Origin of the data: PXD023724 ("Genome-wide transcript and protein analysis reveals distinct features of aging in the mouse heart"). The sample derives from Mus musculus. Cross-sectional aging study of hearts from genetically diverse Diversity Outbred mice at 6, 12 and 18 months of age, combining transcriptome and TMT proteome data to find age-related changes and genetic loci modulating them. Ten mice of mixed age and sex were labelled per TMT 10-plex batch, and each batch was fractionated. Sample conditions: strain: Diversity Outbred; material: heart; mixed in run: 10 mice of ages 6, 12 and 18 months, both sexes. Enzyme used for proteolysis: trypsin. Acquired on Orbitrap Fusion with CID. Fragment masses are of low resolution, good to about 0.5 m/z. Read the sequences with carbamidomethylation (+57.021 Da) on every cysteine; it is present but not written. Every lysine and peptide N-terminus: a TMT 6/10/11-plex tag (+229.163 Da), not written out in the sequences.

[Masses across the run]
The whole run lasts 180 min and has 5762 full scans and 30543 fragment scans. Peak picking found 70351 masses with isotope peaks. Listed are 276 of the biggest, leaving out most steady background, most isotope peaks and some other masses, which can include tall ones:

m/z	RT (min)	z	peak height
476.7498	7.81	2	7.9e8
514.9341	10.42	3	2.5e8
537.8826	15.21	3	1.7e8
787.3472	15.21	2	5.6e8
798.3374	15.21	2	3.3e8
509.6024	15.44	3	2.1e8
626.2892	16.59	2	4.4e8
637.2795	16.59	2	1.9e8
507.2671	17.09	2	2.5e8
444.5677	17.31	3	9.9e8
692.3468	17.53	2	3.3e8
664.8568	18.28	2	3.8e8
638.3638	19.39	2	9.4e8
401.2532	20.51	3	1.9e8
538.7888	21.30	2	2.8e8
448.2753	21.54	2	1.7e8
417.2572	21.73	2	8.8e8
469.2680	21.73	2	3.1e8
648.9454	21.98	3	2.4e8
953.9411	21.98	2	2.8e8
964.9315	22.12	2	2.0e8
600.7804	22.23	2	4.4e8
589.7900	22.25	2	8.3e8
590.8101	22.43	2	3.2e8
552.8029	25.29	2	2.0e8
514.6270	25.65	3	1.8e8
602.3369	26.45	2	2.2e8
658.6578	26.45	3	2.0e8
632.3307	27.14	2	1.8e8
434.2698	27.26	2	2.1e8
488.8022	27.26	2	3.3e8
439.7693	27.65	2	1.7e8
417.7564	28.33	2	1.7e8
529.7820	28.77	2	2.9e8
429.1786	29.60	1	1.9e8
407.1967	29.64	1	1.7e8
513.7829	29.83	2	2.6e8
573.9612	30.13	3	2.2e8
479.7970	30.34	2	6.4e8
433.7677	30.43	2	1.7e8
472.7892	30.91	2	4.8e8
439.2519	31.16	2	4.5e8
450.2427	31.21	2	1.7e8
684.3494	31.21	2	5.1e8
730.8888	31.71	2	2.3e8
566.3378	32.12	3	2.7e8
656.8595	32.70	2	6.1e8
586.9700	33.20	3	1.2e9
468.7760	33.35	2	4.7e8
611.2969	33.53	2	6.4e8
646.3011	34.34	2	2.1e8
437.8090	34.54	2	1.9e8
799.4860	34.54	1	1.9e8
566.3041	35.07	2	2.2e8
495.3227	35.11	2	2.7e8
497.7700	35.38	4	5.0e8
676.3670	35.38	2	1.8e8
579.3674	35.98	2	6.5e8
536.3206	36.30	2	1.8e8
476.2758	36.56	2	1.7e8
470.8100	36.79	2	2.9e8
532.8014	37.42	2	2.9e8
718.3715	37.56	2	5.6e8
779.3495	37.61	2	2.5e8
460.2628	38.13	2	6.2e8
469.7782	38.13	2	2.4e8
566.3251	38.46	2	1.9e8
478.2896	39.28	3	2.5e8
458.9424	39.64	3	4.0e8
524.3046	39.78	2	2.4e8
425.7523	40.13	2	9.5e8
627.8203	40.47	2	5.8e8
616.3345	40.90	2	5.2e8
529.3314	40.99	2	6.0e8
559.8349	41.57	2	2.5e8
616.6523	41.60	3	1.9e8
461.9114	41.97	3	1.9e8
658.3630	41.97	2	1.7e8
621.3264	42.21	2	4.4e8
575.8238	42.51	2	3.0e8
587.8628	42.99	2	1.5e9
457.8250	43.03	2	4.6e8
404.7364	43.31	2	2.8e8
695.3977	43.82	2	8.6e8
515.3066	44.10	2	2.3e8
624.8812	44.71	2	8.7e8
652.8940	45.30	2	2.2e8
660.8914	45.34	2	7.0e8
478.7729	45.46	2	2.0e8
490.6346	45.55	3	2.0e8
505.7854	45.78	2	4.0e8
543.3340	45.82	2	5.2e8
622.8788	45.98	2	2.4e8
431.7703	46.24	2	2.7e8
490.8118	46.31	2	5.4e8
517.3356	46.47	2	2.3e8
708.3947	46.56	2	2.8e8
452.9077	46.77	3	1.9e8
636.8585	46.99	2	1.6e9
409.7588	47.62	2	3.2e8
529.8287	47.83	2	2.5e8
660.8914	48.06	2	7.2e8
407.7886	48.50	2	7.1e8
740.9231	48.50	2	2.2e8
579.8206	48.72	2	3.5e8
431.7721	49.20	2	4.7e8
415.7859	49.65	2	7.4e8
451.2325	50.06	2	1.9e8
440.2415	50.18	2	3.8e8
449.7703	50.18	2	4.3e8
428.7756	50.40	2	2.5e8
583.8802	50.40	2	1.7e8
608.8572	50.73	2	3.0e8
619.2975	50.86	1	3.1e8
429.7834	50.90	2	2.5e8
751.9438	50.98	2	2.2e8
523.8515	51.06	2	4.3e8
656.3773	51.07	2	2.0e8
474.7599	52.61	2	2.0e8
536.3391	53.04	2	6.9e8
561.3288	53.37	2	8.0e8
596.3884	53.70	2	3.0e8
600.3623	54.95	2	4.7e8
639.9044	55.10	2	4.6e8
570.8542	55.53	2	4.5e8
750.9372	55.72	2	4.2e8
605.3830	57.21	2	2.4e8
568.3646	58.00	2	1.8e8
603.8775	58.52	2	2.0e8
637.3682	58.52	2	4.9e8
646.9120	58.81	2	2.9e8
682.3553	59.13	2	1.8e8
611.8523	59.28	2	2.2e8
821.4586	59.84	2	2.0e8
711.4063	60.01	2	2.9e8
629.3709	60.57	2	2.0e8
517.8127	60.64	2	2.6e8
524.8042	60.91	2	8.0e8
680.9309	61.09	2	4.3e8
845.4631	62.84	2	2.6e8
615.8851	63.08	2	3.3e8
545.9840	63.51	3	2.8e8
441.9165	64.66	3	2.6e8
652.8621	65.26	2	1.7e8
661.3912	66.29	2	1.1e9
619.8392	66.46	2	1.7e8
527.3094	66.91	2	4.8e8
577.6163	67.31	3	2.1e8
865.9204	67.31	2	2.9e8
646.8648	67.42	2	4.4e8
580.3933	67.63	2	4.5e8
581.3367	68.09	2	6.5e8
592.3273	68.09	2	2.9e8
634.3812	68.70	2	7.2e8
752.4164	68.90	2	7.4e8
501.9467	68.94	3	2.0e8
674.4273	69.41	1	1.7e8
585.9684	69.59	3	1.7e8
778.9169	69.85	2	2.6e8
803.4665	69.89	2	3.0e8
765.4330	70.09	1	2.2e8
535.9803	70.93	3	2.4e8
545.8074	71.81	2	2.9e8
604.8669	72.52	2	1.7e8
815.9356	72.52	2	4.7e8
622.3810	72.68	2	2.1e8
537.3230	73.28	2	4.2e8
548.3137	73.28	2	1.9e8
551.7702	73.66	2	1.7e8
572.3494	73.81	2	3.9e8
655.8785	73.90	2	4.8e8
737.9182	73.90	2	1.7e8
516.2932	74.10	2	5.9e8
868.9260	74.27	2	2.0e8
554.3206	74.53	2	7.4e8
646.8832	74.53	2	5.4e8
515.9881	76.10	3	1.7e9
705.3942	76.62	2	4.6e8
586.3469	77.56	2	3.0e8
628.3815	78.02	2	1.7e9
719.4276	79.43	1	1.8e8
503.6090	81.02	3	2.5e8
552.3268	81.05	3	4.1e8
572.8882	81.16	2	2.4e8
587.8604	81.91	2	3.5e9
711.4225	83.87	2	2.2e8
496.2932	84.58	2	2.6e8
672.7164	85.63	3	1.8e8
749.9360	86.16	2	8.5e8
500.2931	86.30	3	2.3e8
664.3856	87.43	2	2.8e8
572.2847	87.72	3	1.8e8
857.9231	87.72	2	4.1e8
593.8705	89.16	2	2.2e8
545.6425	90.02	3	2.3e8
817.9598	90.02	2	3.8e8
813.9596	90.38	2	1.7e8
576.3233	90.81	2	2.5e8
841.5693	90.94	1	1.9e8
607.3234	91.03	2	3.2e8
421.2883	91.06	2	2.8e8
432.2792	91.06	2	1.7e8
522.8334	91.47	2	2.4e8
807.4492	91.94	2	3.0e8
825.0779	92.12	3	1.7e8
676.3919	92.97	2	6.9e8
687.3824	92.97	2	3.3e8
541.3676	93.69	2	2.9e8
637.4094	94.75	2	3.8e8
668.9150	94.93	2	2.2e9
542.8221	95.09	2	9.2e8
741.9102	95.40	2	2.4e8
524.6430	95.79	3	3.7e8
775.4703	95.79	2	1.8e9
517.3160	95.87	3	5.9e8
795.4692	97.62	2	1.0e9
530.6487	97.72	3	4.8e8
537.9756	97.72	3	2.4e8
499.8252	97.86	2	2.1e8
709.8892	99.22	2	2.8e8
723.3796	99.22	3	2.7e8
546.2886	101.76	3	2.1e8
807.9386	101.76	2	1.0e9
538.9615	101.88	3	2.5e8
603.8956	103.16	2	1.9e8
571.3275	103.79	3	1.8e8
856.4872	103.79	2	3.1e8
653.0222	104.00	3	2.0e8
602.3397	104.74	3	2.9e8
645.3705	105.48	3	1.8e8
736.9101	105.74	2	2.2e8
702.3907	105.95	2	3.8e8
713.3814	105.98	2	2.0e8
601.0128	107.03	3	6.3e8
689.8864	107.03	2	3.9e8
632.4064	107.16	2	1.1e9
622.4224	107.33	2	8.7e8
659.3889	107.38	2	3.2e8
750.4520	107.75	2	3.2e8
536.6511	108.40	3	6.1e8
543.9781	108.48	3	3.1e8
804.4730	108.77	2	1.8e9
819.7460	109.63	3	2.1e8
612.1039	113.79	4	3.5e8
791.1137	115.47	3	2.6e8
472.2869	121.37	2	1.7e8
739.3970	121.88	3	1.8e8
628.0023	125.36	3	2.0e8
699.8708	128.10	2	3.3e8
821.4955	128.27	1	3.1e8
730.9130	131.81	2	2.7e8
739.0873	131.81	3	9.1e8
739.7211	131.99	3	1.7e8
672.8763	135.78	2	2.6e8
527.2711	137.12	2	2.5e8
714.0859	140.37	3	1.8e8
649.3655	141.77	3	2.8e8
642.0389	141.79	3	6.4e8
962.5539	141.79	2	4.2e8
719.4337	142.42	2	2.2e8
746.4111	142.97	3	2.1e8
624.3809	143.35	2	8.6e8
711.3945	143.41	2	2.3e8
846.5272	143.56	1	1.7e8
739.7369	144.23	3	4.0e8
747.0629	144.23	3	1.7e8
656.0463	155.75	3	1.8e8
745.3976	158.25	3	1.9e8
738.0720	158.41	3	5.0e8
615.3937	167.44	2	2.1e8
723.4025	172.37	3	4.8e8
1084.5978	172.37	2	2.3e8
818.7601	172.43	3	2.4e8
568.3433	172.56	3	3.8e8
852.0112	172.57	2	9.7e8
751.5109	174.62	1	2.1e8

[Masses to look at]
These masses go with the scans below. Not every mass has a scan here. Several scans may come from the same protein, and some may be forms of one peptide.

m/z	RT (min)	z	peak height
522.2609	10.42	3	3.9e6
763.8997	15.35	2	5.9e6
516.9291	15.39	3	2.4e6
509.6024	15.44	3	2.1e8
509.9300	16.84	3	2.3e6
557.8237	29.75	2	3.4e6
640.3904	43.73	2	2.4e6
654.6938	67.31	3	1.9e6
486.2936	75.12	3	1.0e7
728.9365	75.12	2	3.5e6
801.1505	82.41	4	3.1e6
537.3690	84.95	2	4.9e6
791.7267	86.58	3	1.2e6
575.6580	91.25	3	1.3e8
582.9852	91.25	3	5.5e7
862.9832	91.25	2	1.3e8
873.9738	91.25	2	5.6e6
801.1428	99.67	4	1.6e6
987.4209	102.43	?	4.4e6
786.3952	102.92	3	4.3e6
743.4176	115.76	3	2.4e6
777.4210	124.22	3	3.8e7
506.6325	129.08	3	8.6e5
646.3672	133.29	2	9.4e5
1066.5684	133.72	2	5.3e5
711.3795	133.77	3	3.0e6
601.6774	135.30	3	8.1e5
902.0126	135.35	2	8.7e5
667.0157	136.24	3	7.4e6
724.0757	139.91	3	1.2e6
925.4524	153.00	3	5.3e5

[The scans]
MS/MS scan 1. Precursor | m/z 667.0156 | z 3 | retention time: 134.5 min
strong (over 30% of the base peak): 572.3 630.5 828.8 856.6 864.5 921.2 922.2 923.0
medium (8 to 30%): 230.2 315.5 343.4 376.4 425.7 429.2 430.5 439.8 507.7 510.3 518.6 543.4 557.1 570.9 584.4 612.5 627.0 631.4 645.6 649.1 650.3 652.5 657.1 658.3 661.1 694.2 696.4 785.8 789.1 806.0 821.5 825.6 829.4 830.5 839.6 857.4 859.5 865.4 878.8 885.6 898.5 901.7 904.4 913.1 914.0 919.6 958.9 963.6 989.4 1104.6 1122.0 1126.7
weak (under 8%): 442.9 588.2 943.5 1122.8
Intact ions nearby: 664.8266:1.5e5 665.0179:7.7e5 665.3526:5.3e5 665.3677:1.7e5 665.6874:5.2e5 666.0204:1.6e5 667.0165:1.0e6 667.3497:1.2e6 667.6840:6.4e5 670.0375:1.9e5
Potential peptides:
- ISLSPEYVYSVSTFR with a sodium ion in place of a proton (+21.982 Da) (unlocalised) | fairly high
From: Collagen alpha-3(VI) chain (Col6a3, E9PWQ3)
Ions assigned: 343.4 is b1; 430.5 is y7^2 or b2; 510.3 is y4; 543.4 is b3; 570.9 is b8^2; 630.5 is b4; 631.4 is b4+i; 652.5 is b9^2; 661.1 is prec-H2O^3; 696.4 is y6; 785.8 is y13^2; 789.1 is b12^2; 828.8 is y14^2; 830.5 is b13-H2O^2; 839.6 is b13^2; 859.5 is y7; 913.1 is b14^2; 1104.6 is y9-NH3

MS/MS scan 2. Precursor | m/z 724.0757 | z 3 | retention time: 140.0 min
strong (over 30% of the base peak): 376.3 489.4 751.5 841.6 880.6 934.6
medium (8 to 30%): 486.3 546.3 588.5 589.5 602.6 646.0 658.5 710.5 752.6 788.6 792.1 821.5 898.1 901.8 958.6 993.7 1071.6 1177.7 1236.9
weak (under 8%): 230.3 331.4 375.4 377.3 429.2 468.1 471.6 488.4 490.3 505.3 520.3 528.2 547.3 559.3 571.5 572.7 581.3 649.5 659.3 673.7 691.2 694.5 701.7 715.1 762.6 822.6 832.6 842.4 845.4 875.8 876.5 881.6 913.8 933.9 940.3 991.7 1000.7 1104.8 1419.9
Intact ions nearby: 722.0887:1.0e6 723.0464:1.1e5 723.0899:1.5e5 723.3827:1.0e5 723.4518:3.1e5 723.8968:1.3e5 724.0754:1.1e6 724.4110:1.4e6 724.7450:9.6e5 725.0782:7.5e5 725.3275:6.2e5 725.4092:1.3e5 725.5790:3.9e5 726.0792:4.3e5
Potential peptides:
- GGSQVYIGN(+0.98)ALEYVLK | fairly high
From: Collagen alpha-3(VI) chain (Col6a3, E9PWQ3)
Ions assigned: 376.3 is y1; 377.3 is y1+i; 489.4 is y2; 490.3 is y2+i; 559.3 is b4; 571.5 is y3-NH3; 588.5 is y3; 589.5 is b10^2; 646.0 is b11^2; 658.5 is b5; 659.3 is b5+i; 710.5 is b12^2; 751.5 is y4; 752.6 is y4+i; 792.1 is b13^2; 821.5 is b6; 822.6 is b6+i; 832.6 is b14-H2O^2; 841.6 is b14^2; 880.6 is y5; 881.6 is y5+i; 898.1 is b15^2; 934.6 is b7; 991.7 is b8; 993.7 is y6; 1177.7 is b10; 1236.9 is y9; 1419.9 is b12

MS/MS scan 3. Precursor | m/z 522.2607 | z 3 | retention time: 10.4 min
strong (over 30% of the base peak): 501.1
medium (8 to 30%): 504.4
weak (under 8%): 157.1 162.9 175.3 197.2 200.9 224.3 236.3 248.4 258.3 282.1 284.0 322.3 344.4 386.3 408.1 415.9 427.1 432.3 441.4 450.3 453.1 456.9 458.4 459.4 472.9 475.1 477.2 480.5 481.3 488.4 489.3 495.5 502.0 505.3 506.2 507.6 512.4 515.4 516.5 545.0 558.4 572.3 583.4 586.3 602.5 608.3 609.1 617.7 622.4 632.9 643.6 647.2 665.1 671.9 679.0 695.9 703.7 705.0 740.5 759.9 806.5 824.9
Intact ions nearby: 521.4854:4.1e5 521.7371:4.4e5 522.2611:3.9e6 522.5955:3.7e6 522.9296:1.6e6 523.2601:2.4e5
Potential peptides:
- TQLAPHSEQM(+15.99)R with a sodium ion in place of a proton (+21.982 Da); the site is not settled | low
From: Apolipoprotein A-I (Apoa1, Q00623), if the peptide is right
Ions assigned: 175.3 is y1; 322.3 is y2; 450.3 is y3; 558.4 is b8^2; 622.4 is b9^2; 643.6 is b4

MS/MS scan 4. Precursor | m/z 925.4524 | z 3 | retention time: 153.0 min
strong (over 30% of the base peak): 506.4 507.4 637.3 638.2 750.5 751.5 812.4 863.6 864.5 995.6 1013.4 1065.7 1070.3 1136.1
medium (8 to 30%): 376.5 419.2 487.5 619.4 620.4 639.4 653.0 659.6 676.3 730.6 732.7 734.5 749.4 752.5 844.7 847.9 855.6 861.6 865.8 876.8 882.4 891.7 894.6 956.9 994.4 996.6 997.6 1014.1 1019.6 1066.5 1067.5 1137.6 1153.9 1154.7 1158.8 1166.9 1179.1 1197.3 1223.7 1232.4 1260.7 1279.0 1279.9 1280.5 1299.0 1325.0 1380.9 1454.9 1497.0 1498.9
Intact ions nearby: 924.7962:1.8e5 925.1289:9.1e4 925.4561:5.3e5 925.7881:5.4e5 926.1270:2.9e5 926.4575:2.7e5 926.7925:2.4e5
Potential peptides:
- GTVTAANSSFLTDGASAMLIMSEDR | high
From: Trifunctional enzyme subunit beta, mitochondrial (Hadhb, Q99JY0)
Ions assigned: 419.2 is y3; 487.5 is b3; 506.4 is y4; 619.4 is y5-H2O; 620.4 is y5-NH3; 637.3 is y5; 659.6 is b5; 730.6 is b6; 750.5 is y6; 844.7 is b7; 855.6 is b16^2; 863.6 is y7; 994.4 is y8; 1013.4 is b19^2; 1065.7 is y9; 1066.5 is y9+i; 1223.7 is y11; 1279.0 is b11; 1497.0 is y14

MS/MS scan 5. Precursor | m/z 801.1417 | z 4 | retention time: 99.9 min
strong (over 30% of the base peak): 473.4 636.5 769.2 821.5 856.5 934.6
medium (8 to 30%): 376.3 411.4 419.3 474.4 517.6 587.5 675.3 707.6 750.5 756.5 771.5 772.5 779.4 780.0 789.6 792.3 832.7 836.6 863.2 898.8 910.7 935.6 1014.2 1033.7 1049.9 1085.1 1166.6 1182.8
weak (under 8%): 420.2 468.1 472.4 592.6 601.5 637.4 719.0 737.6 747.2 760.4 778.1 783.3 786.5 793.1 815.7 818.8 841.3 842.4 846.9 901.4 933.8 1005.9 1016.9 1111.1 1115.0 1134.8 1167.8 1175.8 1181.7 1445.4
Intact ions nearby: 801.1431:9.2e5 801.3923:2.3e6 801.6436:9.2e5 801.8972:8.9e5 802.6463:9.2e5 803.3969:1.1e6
Potential peptides: unassigned

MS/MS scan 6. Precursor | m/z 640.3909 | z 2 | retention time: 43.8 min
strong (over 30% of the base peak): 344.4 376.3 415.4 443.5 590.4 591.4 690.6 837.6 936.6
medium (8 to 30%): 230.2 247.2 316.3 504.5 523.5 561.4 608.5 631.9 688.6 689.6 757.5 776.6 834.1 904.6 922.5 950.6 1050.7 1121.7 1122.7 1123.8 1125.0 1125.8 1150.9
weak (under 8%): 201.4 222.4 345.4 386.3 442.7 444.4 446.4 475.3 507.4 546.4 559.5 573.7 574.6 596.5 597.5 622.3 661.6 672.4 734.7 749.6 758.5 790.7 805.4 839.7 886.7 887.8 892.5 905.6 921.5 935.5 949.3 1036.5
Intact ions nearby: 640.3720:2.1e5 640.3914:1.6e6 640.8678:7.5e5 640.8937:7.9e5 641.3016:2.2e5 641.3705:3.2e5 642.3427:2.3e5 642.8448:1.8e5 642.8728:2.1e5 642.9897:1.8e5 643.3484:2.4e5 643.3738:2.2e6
Potential peptides:
- NVFVSQK | high
From: Collagen alpha-3(VI) chain (Col6a3, E9PWQ3)
Ions assigned: 316.3 is a1; 344.4 is b1; 376.3 is y1; 415.4 is a2; 443.5 is b2; 444.4 is b2+i; 504.5 is y2; 590.4 is b3; 591.4 is y3; 661.6 is a4; 689.6 is b4; 690.6 is y4; 776.6 is b5; 837.6 is y5; 886.7 is b6-H2O; 904.6 is b6; 905.6 is b6+i; 936.6 is y6

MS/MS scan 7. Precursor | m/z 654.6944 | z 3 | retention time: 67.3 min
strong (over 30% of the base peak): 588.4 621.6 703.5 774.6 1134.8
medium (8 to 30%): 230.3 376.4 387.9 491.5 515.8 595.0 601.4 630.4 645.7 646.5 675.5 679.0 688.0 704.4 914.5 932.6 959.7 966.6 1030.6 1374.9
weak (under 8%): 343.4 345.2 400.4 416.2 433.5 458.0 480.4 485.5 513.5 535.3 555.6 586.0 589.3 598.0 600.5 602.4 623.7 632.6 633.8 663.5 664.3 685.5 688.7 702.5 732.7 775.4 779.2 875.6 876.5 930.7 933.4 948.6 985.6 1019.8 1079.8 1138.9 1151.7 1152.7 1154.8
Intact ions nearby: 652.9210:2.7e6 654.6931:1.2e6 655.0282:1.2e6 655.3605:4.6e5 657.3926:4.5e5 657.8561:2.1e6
Potential peptides:
- GAGLFVGQAGTADPDK | high
From: Collagen alpha-1(XVIII) chain (Col18a1, P39061)
Ions assigned: 376.4 is y1; 387.9 is y5^2 or b6^2; 480.4 is b8^2; 491.5 is y2; 515.8 is b9^2; 588.4 is y3; 589.3 is y3+i; 595.0 is y10^2 or b11^2; 621.6 is b12-H2O^2; 630.4 is b12^2; 675.5 is b5; 679.0 is b13-H2O^2; 685.5 is y4-H2O; 688.0 is b13^2; 703.5 is y4; 704.4 is y4+i; 875.6 is y6; 876.5 is y6+i; 914.5 is y7-H2O; 932.6 is y7; 959.7 is b8; 985.6 is y8-H2O; 1030.6 is b9; 1374.9 is b13

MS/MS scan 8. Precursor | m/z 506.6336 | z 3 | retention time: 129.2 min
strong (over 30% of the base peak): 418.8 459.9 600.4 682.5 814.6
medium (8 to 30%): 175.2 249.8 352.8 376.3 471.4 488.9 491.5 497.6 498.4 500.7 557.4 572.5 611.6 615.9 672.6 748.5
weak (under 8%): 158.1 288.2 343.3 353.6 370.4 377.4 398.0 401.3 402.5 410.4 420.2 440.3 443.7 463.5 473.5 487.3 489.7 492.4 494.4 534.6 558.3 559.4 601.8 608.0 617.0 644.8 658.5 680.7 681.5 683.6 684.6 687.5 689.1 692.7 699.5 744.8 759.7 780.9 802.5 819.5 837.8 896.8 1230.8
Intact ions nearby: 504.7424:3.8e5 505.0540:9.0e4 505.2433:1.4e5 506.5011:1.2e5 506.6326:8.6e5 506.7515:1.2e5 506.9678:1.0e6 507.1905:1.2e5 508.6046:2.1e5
Potential peptides: none found

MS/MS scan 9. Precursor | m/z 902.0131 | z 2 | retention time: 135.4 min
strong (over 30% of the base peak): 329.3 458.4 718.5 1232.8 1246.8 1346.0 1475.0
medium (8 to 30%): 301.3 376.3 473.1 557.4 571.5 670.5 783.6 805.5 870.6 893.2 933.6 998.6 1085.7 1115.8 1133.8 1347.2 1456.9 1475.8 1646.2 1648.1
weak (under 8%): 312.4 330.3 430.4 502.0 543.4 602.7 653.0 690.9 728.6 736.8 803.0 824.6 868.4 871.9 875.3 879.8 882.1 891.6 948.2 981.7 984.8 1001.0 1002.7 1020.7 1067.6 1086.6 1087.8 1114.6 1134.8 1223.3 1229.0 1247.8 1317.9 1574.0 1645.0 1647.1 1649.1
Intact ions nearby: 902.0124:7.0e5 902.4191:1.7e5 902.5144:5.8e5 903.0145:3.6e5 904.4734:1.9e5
Potential peptides:
- VEIFSQSLLVEPGR | high
From: Microtubule-associated protein (Mapt, A2A5Y6)
Ions assigned: 301.3 is a1; 312.4 is y3-NH3; 329.3 is y3; 430.4 is a2; 458.4 is y4 or b2; 557.4 is y5; 571.5 is b3; 670.5 is y6; 718.5 is b4; 783.6 is y7; 805.5 is b5; 870.6 is y8; 893.2 is prec-H2O^2; 933.6 is b6; 981.7 is y9-NH3; 998.6 is y9; 1002.7 is b7-H2O; 1020.7 is b7; 1085.7 is y10; 1086.6 is y10+i; 1115.8 is b8-H2O; 1133.8 is b8; 1134.8 is b8+i; 1232.8 is y11; 1246.8 is b9; 1247.8 is b9+i; 1317.9 is a10; 1346.0 is y12 or b10; 1456.9 is b11-H2O or y13-H2O; 1475.0 is y13 or b11

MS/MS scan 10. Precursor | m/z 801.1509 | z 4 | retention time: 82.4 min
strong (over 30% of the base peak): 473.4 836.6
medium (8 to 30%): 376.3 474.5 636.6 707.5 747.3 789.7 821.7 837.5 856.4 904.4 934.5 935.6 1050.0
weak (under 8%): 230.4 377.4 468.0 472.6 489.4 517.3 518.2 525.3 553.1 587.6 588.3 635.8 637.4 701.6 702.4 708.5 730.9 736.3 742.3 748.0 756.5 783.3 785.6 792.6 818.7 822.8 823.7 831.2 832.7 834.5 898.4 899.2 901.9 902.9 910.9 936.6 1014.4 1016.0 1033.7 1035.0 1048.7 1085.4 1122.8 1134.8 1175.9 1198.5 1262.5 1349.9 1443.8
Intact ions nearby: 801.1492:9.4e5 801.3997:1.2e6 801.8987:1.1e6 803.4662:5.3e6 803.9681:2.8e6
Potential peptides: no reliable match

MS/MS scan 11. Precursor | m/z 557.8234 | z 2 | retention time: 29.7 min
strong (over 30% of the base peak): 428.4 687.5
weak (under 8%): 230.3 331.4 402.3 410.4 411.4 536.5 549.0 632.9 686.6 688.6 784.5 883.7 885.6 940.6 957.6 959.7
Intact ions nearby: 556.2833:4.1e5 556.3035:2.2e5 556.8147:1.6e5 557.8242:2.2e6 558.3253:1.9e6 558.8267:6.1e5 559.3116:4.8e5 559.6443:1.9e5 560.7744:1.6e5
Potential peptides:
- TAGLDPVGR | high
From: Guanine nucleotide-binding protein G(I)/G(S)/G(T) subunit beta-2 (Gnb2, P62880)
Ions assigned: 402.3 is b2; 411.4 is y4-NH3; 428.4 is y4; 549.0 is prec-H2O^2; 687.5 is b5; 688.6 is b5+i; 883.7 is b7; 940.6 is b8

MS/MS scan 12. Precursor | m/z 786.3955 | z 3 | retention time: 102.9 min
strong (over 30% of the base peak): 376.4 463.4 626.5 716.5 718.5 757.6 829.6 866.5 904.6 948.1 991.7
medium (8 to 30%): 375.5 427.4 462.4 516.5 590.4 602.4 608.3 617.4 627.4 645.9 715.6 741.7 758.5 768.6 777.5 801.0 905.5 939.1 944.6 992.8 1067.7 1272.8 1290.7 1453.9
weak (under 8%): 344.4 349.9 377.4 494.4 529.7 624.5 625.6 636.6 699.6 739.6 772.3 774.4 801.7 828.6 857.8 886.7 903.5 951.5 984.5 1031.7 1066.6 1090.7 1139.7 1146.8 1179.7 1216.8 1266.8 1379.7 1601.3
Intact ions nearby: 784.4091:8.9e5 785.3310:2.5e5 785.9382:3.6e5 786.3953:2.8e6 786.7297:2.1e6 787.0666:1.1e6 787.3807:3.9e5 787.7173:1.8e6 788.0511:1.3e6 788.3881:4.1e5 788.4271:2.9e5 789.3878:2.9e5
Potential peptides:
- NTATVLDSDGSYFMYSK | high
From: Igh protein (Igh, Q58E56)
Ions assigned: 344.4 is b1; 376.4 is y1; 377.4 is y1+i; 427.4 is b2-H2O; 463.4 is y2; 516.5 is b3 or b8^2; 602.4 is b10^2; 617.4 is b4; 626.5 is y3; 627.4 is y3+i; 645.9 is b11^2; 716.5 is b5; 718.5 is b12-H2O^2; 739.6 is y4-H2O; 757.6 is y4; 758.5 is y4+i; 801.0 is b13^2; 829.6 is b6; 866.5 is b14^2; 886.7 is y5-H2O; 904.6 is y5; 905.5 is y5+i; 939.1 is b15-H2O^2; 944.6 is b7; 948.1 is b15^2; 991.7 is b16^2; 1031.7 is b8; 1067.7 is y6; 1146.8 is b9; 1290.7 is b11; 1453.9 is b12

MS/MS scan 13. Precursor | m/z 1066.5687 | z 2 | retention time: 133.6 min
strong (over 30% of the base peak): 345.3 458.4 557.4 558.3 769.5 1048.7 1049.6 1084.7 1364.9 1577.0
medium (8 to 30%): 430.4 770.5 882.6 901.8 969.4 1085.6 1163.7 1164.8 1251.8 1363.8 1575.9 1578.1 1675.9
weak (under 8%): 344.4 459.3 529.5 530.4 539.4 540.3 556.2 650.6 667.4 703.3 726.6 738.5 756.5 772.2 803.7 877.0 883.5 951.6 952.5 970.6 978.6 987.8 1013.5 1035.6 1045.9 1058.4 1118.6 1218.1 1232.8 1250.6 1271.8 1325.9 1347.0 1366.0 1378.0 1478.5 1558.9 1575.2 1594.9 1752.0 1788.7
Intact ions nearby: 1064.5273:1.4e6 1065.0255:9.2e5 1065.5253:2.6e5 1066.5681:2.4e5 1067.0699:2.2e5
Potential peptides:
- DLVPDLSN(+0.98)FYAQYK | high
From: Succinate dehydrogenase [ubiquinone] iron-sulfur subunit, mitochondrial (Sdhb, Q9CQA3)
Ions assigned: 345.3 is b1; 430.4 is a2; 458.4 is b2; 459.3 is b2+i; 529.5 is a3; 557.4 is b3; 650.6 is y3-NH3; 667.4 is y3; 738.5 is y4; 769.5 is b5; 882.6 is b6; 901.8 is y5; 951.6 is b7-H2O; 969.4 is b7; 970.6 is b7+i; 1048.7 is y6; 1084.7 is b8; 1085.6 is b8+i; 1163.7 is y7; 1232.8 is y8-H2O; 1363.8 is y9; 1558.9 is y11-NH3; 1575.9 is y11

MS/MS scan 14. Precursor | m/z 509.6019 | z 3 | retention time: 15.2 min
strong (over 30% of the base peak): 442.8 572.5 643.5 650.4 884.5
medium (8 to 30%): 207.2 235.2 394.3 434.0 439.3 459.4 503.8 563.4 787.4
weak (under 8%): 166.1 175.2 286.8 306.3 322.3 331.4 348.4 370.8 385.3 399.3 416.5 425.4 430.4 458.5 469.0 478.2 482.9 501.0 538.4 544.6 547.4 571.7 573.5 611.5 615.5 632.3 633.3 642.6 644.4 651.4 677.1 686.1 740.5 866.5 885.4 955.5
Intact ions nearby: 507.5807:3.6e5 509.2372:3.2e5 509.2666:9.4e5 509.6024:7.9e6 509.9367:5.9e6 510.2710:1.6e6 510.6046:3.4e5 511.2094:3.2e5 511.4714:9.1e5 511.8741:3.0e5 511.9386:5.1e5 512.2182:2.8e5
Potential peptides:
- TQLAPHSEQMR | high
From: Apolipoprotein A-I (Apoa1, Q00623)
Ions assigned: 175.2 is y1; 286.8 is b3^2; 331.4 is b1; 385.3 is y6-H2O^2; 394.3 is y6^2; 434.0 is y7-H2O^2; 439.3 is b6^2; 442.8 is y7^2; 459.4 is b2; 478.2 is y8^2; 482.9 is b7^2; 503.8 is prec-H2O^3; 544.6 is a3; 563.4 is y4; 572.5 is b3; 573.5 is b3+i; 611.5 is b9^2; 615.5 is a4; 632.3 is y5-H2O; 633.3 is y5-H2O+i; 643.5 is b4; 644.4 is b4+i; 650.4 is y5; 651.4 is y5+i; 740.5 is b5; 787.4 is y6; 866.5 is y7-H2O; 884.5 is y7; 885.4 is y7+i; 955.5 is y8

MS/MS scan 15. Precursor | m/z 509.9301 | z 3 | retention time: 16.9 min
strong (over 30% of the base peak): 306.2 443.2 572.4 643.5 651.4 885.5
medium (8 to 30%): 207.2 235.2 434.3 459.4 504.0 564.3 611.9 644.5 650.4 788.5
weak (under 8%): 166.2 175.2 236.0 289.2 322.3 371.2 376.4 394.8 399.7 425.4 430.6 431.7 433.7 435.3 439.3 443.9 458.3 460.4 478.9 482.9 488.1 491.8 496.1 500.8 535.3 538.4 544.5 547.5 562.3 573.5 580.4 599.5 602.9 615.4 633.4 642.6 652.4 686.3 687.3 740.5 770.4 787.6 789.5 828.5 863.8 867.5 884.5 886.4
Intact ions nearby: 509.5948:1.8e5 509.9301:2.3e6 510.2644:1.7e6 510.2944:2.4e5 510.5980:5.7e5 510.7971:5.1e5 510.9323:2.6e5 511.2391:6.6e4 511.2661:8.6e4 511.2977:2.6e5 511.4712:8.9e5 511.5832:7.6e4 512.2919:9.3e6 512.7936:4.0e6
Against scan 14, this peptide measures about 0.98 Da heavier. Shared peaks include scan 14's b4, b5, b6^2, b7^2, b9^2, y1, y6^2 and y7^2.
Potential peptides:
- TQLAPHSEQ(+0.98)MR | high
From: Apolipoprotein A-I (Apoa1, Q00623)
Ions assigned: 175.2 is y1; 289.2 is y2-NH3; 306.2 is y2; 394.8 is y6^2; 434.3 is y7-H2O^2; 439.3 is b6^2; 443.2 is y7^2; 459.4 is b2; 460.4 is b2+i; 478.9 is y8^2; 482.9 is b7^2; 504.0 is prec-H2O^3; 547.5 is b8^2; 564.3 is y4; 572.4 is b3; 573.5 is b3+i; 602.9 is b9-H2O^2; 611.9 is b9^2; 643.5 is b4; 644.5 is b4+i; 651.4 is y5; 652.4 is y5+i; 740.5 is b5; 770.4 is y6-H2O; 788.5 is y6; 789.5 is y6+i; 867.5 is y7-H2O; 885.5 is y7; 886.4 is y7+i

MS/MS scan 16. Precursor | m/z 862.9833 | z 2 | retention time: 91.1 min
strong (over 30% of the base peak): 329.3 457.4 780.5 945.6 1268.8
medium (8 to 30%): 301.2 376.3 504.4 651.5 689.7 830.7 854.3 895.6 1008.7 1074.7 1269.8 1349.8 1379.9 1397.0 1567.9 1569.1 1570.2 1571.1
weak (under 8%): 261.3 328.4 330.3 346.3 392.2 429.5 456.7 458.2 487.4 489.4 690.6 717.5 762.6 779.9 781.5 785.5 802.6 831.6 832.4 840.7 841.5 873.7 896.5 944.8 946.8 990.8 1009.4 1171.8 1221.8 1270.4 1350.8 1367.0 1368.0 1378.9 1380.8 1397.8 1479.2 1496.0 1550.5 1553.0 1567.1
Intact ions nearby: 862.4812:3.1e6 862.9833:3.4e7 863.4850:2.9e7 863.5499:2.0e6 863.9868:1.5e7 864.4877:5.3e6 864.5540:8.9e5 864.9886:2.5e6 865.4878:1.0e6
Potential peptides:
- VQPYLDEFQK | high
From: Apolipoprotein A-I (Apoa1, Q00623)
Ions assigned: 301.2 is a1; 329.3 is b1; 376.3 is y1; 429.5 is a2; 457.4 is b2; 458.2 is b2+i; 487.4 is y2-NH3; 504.4 is y2; 651.5 is y3; 717.5 is b4; 762.6 is y4-H2O; 780.5 is y4; 781.5 is y4+i; 802.6 is a5; 830.7 is b5; 831.6 is b5+i; 854.3 is prec-H2O^2; 895.6 is y5; 896.5 is y5+i; 945.6 is b6; 946.8 is b6+i; 1008.7 is y6; 1074.7 is b7; 1171.8 is y7; 1221.8 is b8; 1268.8 is y8; 1269.8 is y8+i; 1349.8 is b9; 1350.8 is b9+i; 1378.9 is y9-H2O; 1379.9 is y9-NH3; 1380.8 is y9-NH3+i; 1397.0 is y9; 1397.8 is y9+i

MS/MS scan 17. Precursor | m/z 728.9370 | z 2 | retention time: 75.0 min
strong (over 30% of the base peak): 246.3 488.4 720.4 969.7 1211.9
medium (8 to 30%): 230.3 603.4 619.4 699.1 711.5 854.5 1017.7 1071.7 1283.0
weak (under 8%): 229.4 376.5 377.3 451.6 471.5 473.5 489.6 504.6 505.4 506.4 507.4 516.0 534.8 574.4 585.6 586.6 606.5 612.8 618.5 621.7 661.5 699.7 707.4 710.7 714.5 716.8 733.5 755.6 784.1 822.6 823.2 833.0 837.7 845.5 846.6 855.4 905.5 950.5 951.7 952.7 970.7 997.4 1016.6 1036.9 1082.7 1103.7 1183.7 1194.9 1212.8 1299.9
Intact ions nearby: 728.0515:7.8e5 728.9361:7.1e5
Potential peptides:
- RLLIEDLEAR | high
From: NADH dehydrogenase [ubiquinone] 1 alpha subcomplex subunit 13 (Ndufa13, Q9ERS2)
Ions assigned: 246.3 is y2; 488.4 is y4; 603.4 is y5; 720.4 is prec-H2O^2; 837.7 is b5-NH3; 845.5 is y7; 854.5 is b5; 855.4 is b5+i; 951.7 is b6-H2O; 952.7 is b6-NH3; 969.7 is b6; 970.7 is b6+i; 1071.7 is y9; 1082.7 is b7; 1211.9 is b8; 1212.8 is b8+i; 1283.0 is b9

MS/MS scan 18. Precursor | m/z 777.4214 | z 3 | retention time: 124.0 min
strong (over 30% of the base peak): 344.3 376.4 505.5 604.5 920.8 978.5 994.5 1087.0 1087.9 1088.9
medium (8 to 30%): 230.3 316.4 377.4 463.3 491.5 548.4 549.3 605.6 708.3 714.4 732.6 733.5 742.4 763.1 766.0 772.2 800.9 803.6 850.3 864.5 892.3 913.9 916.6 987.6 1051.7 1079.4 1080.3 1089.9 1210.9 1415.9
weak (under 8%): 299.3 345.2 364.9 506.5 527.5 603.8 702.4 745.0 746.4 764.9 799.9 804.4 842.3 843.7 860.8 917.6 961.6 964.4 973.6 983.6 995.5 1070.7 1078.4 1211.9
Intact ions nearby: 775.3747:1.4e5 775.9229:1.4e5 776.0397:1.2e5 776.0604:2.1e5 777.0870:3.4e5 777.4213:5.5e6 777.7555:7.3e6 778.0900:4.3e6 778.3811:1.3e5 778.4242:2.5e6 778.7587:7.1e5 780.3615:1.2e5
Potential peptides: no peptide assigned

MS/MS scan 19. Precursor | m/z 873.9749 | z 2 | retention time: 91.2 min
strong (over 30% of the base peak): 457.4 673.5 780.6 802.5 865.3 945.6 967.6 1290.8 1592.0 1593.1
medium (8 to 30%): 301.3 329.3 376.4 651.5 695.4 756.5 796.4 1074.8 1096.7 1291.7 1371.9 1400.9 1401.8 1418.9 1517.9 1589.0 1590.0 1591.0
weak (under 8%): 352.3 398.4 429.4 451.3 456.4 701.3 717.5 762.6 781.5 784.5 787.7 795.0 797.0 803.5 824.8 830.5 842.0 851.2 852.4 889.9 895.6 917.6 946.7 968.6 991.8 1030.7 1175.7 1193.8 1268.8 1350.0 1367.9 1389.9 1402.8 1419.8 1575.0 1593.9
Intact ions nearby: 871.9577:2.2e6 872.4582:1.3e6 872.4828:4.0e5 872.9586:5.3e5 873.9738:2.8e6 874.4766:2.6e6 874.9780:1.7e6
Compared with scan 16, this peptide measures about 21.98 Da heavier. Recurring here: that scan's b1, b2, b4, b5, y1, y3 and y4. Moved by the same mass: that scan's b6 to 967.6, b7 to 1096.7, b9 to 1371.9, y5 to 917.6, y6 to 1030.7.
Potential peptides:
- VQPYLDEFQK, carrying a sodium ion in place of a proton (+21.982 Da) at an undetermined site | fairly high
From: Apolipoprotein A-I (Apoa1, Q00623)
Ions assigned: 301.3 is a1; 329.3 is b1; 376.4 is y1; 429.4 is a2; 457.4 is b2; 651.5 is y3; 717.5 is b4; 762.6 is y4-H2O; 780.6 is y4; 781.5 is y4+i; 830.5 is b5; 865.3 is prec-H2O^2; 917.6 is y5; 967.6 is b6; 968.6 is b6+i; 1030.7 is y6; 1096.7 is b7; 1175.7 is y7-H2O; 1193.8 is y7; 1290.8 is y8; 1291.7 is y8+i; 1371.9 is b9; 1400.9 is y9-H2O; 1401.8 is y9-NH3; 1402.8 is y9-NH3+i; 1418.9 is y9; 1419.8 is y9+i

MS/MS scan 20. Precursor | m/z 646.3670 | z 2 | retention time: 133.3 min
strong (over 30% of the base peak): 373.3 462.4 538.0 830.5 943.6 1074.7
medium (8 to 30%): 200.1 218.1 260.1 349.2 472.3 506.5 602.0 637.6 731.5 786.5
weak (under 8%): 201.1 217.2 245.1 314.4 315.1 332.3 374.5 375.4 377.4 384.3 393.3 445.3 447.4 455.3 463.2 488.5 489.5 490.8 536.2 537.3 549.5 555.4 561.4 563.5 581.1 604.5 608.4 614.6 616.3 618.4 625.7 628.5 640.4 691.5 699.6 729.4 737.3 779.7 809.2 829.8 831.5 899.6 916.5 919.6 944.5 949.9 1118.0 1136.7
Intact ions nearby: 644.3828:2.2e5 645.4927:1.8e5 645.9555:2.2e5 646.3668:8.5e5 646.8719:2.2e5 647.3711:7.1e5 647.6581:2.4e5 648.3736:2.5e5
Potential peptides:
- YLGPAVLMQA | high
From: Succinate dehydrogenase [ubiquinone] iron-sulfur subunit, mitochondrial (Sdhb, Q9CQA3)
Ions assigned: 200.1 is y2-H2O; 218.1 is y2; 332.3 is y3-NH3; 349.2 is y3; 393.3 is b1; 445.3 is y4-NH3; 462.4 is y4; 463.2 is y4+i; 488.5 is b2-H2O; 506.5 is b2; 561.4 is y5; 563.5 is b3; 637.6 is prec-H2O^2; 729.4 is y7; 731.5 is b5; 786.5 is y8; 830.5 is b6; 831.5 is b6+i; 899.6 is y9; 943.6 is b7; 944.5 is b7+i; 1074.7 is b8

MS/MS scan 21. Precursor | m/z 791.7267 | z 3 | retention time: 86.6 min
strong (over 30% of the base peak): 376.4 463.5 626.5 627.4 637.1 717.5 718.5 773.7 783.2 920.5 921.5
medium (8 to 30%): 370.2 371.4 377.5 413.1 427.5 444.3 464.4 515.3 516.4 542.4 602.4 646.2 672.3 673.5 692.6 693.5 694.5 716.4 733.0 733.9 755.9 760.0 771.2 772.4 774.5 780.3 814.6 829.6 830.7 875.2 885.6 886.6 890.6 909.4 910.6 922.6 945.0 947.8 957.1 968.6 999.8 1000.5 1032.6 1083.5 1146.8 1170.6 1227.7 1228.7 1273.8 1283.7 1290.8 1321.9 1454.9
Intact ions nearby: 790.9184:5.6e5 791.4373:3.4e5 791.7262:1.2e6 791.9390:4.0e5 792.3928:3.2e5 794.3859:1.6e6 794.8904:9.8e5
Relative to scan 12, the neutral mass is about 15.99 Da heavier. Shared peaks include that scan's b5, b9, b10^2, b11, b11^2, y1, y2 and y3. Shifted by that mass, divided by the ion's charge: that scan's b16^2 to 999.8, y4 to 773.7, y5 to 920.5, y6 to 1083.5.
Potential peptides:
- NTATVLDSDGSYFM(+15.99)YSK | high
From: Igh protein (Igh, Q58E56)
Ions assigned: 376.4 is y1; 377.5 is y1+i; 463.5 is y2; 464.4 is y2+i; 516.4 is b3 or b8^2; 542.4 is y6^2; 602.4 is b10^2; 626.5 is y3; 637.1 is b11-H2O^2; 646.2 is b11^2; 672.3 is y9^2; 716.4 is b5; 718.5 is b12-H2O^2; 773.7 is y4; 774.5 is y4+i; 829.6 is b6 or y12^2; 920.5 is y5; 921.5 is y5+i; 999.8 is b16^2; 1083.5 is y6; 1146.8 is b9; 1170.6 is y7; 1227.7 is y8; 1228.7 is y8+i; 1290.8 is b11

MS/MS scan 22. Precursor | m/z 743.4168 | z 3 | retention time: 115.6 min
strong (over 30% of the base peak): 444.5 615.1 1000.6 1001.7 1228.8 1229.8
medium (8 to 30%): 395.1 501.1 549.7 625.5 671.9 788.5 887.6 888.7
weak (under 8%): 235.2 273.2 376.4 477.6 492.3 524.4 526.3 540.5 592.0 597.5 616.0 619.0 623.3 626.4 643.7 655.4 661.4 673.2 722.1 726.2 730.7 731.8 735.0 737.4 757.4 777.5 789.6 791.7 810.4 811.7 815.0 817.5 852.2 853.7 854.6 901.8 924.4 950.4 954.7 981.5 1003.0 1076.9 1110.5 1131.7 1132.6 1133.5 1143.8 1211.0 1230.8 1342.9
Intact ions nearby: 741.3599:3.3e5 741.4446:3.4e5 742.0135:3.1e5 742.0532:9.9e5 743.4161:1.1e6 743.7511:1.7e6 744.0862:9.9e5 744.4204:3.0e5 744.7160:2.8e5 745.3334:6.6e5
Potential peptides:
- APQVYVLPPPAEEMTK | high
From: Igh protein (Igh, Q58E56)
Ions assigned: 376.4 is y1; 395.1 is b5^2; 444.5 is b6^2; 501.1 is b7^2; 526.3 is b3; 549.7 is b8^2; 615.1 is y9^2; 625.5 is b4; 626.4 is b4+i; 788.5 is b5; 789.6 is b5+i; 887.6 is b6; 888.7 is b6+i; 1000.6 is b7; 1001.7 is b7+i; 1131.7 is y8; 1228.8 is y9; 1229.8 is y9+i

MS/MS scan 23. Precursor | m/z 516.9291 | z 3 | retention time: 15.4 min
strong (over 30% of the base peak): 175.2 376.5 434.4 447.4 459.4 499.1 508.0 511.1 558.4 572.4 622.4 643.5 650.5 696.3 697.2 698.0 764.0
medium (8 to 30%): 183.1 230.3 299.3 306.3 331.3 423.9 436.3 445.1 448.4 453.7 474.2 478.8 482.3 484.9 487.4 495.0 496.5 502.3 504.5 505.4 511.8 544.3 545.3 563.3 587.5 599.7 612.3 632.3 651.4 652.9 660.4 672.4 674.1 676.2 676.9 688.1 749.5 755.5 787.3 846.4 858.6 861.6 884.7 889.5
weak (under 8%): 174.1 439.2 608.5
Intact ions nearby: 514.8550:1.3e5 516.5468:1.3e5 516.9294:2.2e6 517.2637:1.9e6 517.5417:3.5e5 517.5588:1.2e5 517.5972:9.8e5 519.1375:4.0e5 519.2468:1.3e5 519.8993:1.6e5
Against scan 14, the neutral mass is about 21.98 Da heavier. Shared peaks include scan 14's b1, b2, b3, b4, b6^2 and y1. Moved by the same mass, divided by the ion's charge: scan 14's b9^2 to 622.4, y5 to 672.4, y7^2 to 453.7.
Potential peptides:
- TQLAPHSEQMR with a sodium ion in place of a proton (+21.982 Da) (unlocalised) | fairly high
From: Apolipoprotein A-I (Apoa1, Q00623)
Ions assigned: 175.2 is y1; 306.3 is y2; 331.3 is b1; 434.4 is y3; 439.2 is b6^2; 453.7 is y7^2; 459.4 is b2; 511.1 is prec-H2O^3; 544.3 is a3; 558.4 is b8^2; 572.4 is b3; 622.4 is b9^2; 643.5 is b4; 672.4 is y5; 688.1 is b10^2

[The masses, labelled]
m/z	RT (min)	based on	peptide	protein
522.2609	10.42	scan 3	TQLAPHSEQM(+15.99)R and a sodium ion in place of a proton (+21.982 Da), position not fixed by the fragments (only a guess)	Apoa1, if the peptide is right
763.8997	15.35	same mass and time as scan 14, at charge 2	TQLAPHSEQMR	Apoa1
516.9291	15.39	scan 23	TQLAPHSEQMR, carrying a sodium ion in place of a proton (+21.982 Da) at an undetermined site	Apoa1
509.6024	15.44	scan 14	TQLAPHSEQMR	Apoa1
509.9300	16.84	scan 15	TQLAPHSEQ(+0.98)MR	Apoa1
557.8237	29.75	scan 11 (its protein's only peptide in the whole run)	TAGLDPVGR	Gnb2 (rests on one peptide)
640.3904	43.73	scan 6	NVFVSQK	Col6a3
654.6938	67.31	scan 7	GAGLFVGQAGTADPDK	Col18a1
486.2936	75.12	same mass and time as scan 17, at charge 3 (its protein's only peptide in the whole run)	RLLIEDLEAR	Ndufa13 (rests on one peptide)
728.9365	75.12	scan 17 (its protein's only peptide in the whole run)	RLLIEDLEAR	Ndufa13 (rests on one peptide)
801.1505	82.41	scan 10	unknown	-
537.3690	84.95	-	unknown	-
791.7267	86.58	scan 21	NTATVLDSDGSYFM(+15.99)YSK	Igh
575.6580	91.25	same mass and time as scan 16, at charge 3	VQPYLDEFQK	Apoa1
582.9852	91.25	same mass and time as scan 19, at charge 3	VQPYLDEFQK and a sodium ion in place of a proton (+21.982 Da), position not fixed by the fragments	Apoa1
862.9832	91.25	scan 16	VQPYLDEFQK	Apoa1
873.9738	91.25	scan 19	VQPYLDEFQK with a sodium ion in place of a proton (+21.982 Da) (unlocalised)	Apoa1
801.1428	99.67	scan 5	unknown	-
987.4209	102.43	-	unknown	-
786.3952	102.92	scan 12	NTATVLDSDGSYFMYSK	Igh
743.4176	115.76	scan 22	APQVYVLPPPAEEMTK	Igh
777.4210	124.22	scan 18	unknown	-
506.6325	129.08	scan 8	unknown	-
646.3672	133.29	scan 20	YLGPAVLMQA	Sdhb
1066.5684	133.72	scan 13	DLVPDLSN(+0.98)FYAQYK	Sdhb
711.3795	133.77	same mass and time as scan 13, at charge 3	DLVPDLSN(+0.98)FYAQYK	Sdhb
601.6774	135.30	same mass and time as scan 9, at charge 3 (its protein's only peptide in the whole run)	VEIFSQSLLVEPGR	Mapt (rests on one peptide)
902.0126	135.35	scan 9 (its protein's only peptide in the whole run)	VEIFSQSLLVEPGR	Mapt (rests on one peptide)
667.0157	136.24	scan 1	ISLSPEYVYSVSTFR, carrying a sodium ion in place of a proton (+21.982 Da) at an undetermined site	Col6a3
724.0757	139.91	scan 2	GGSQVYIGN(+0.98)ALEYVLK	Col6a3
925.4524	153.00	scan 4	GTVTAANSSFLTDGASAMLIMSEDR	Hadhb

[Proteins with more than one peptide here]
- Scans 1, 2 and 6: 3 peptides of Collagen alpha-3(VI) chain (Col6a3, E9PWQ3). These scans cover residues 1303-1318, 1378-1392 and 1847-1853 of its 3284 residues.
- Scans 12, 21 and 22: 2 peptides of Igh protein (Igh, Q58E56). These scans cover residues 375-390 and 423-439 of its 477 residues.
- Scans 13 and 20: 2 peptides of Succinate dehydrogenase [ubiquinone] iron-sulfur subunit, mitochondrial (Sdhb, Q9CQA3). These scans cover residues 140-153 and 208-217 of its 282 residues.
- Scans 14, 15, 16, 19 and 23: 2 peptides of Apolipoprotein A-I (Apoa1, Q00623). These scans cover residues 120-129 and 184-194 of its 264 residues. Scan 3 may belong here too.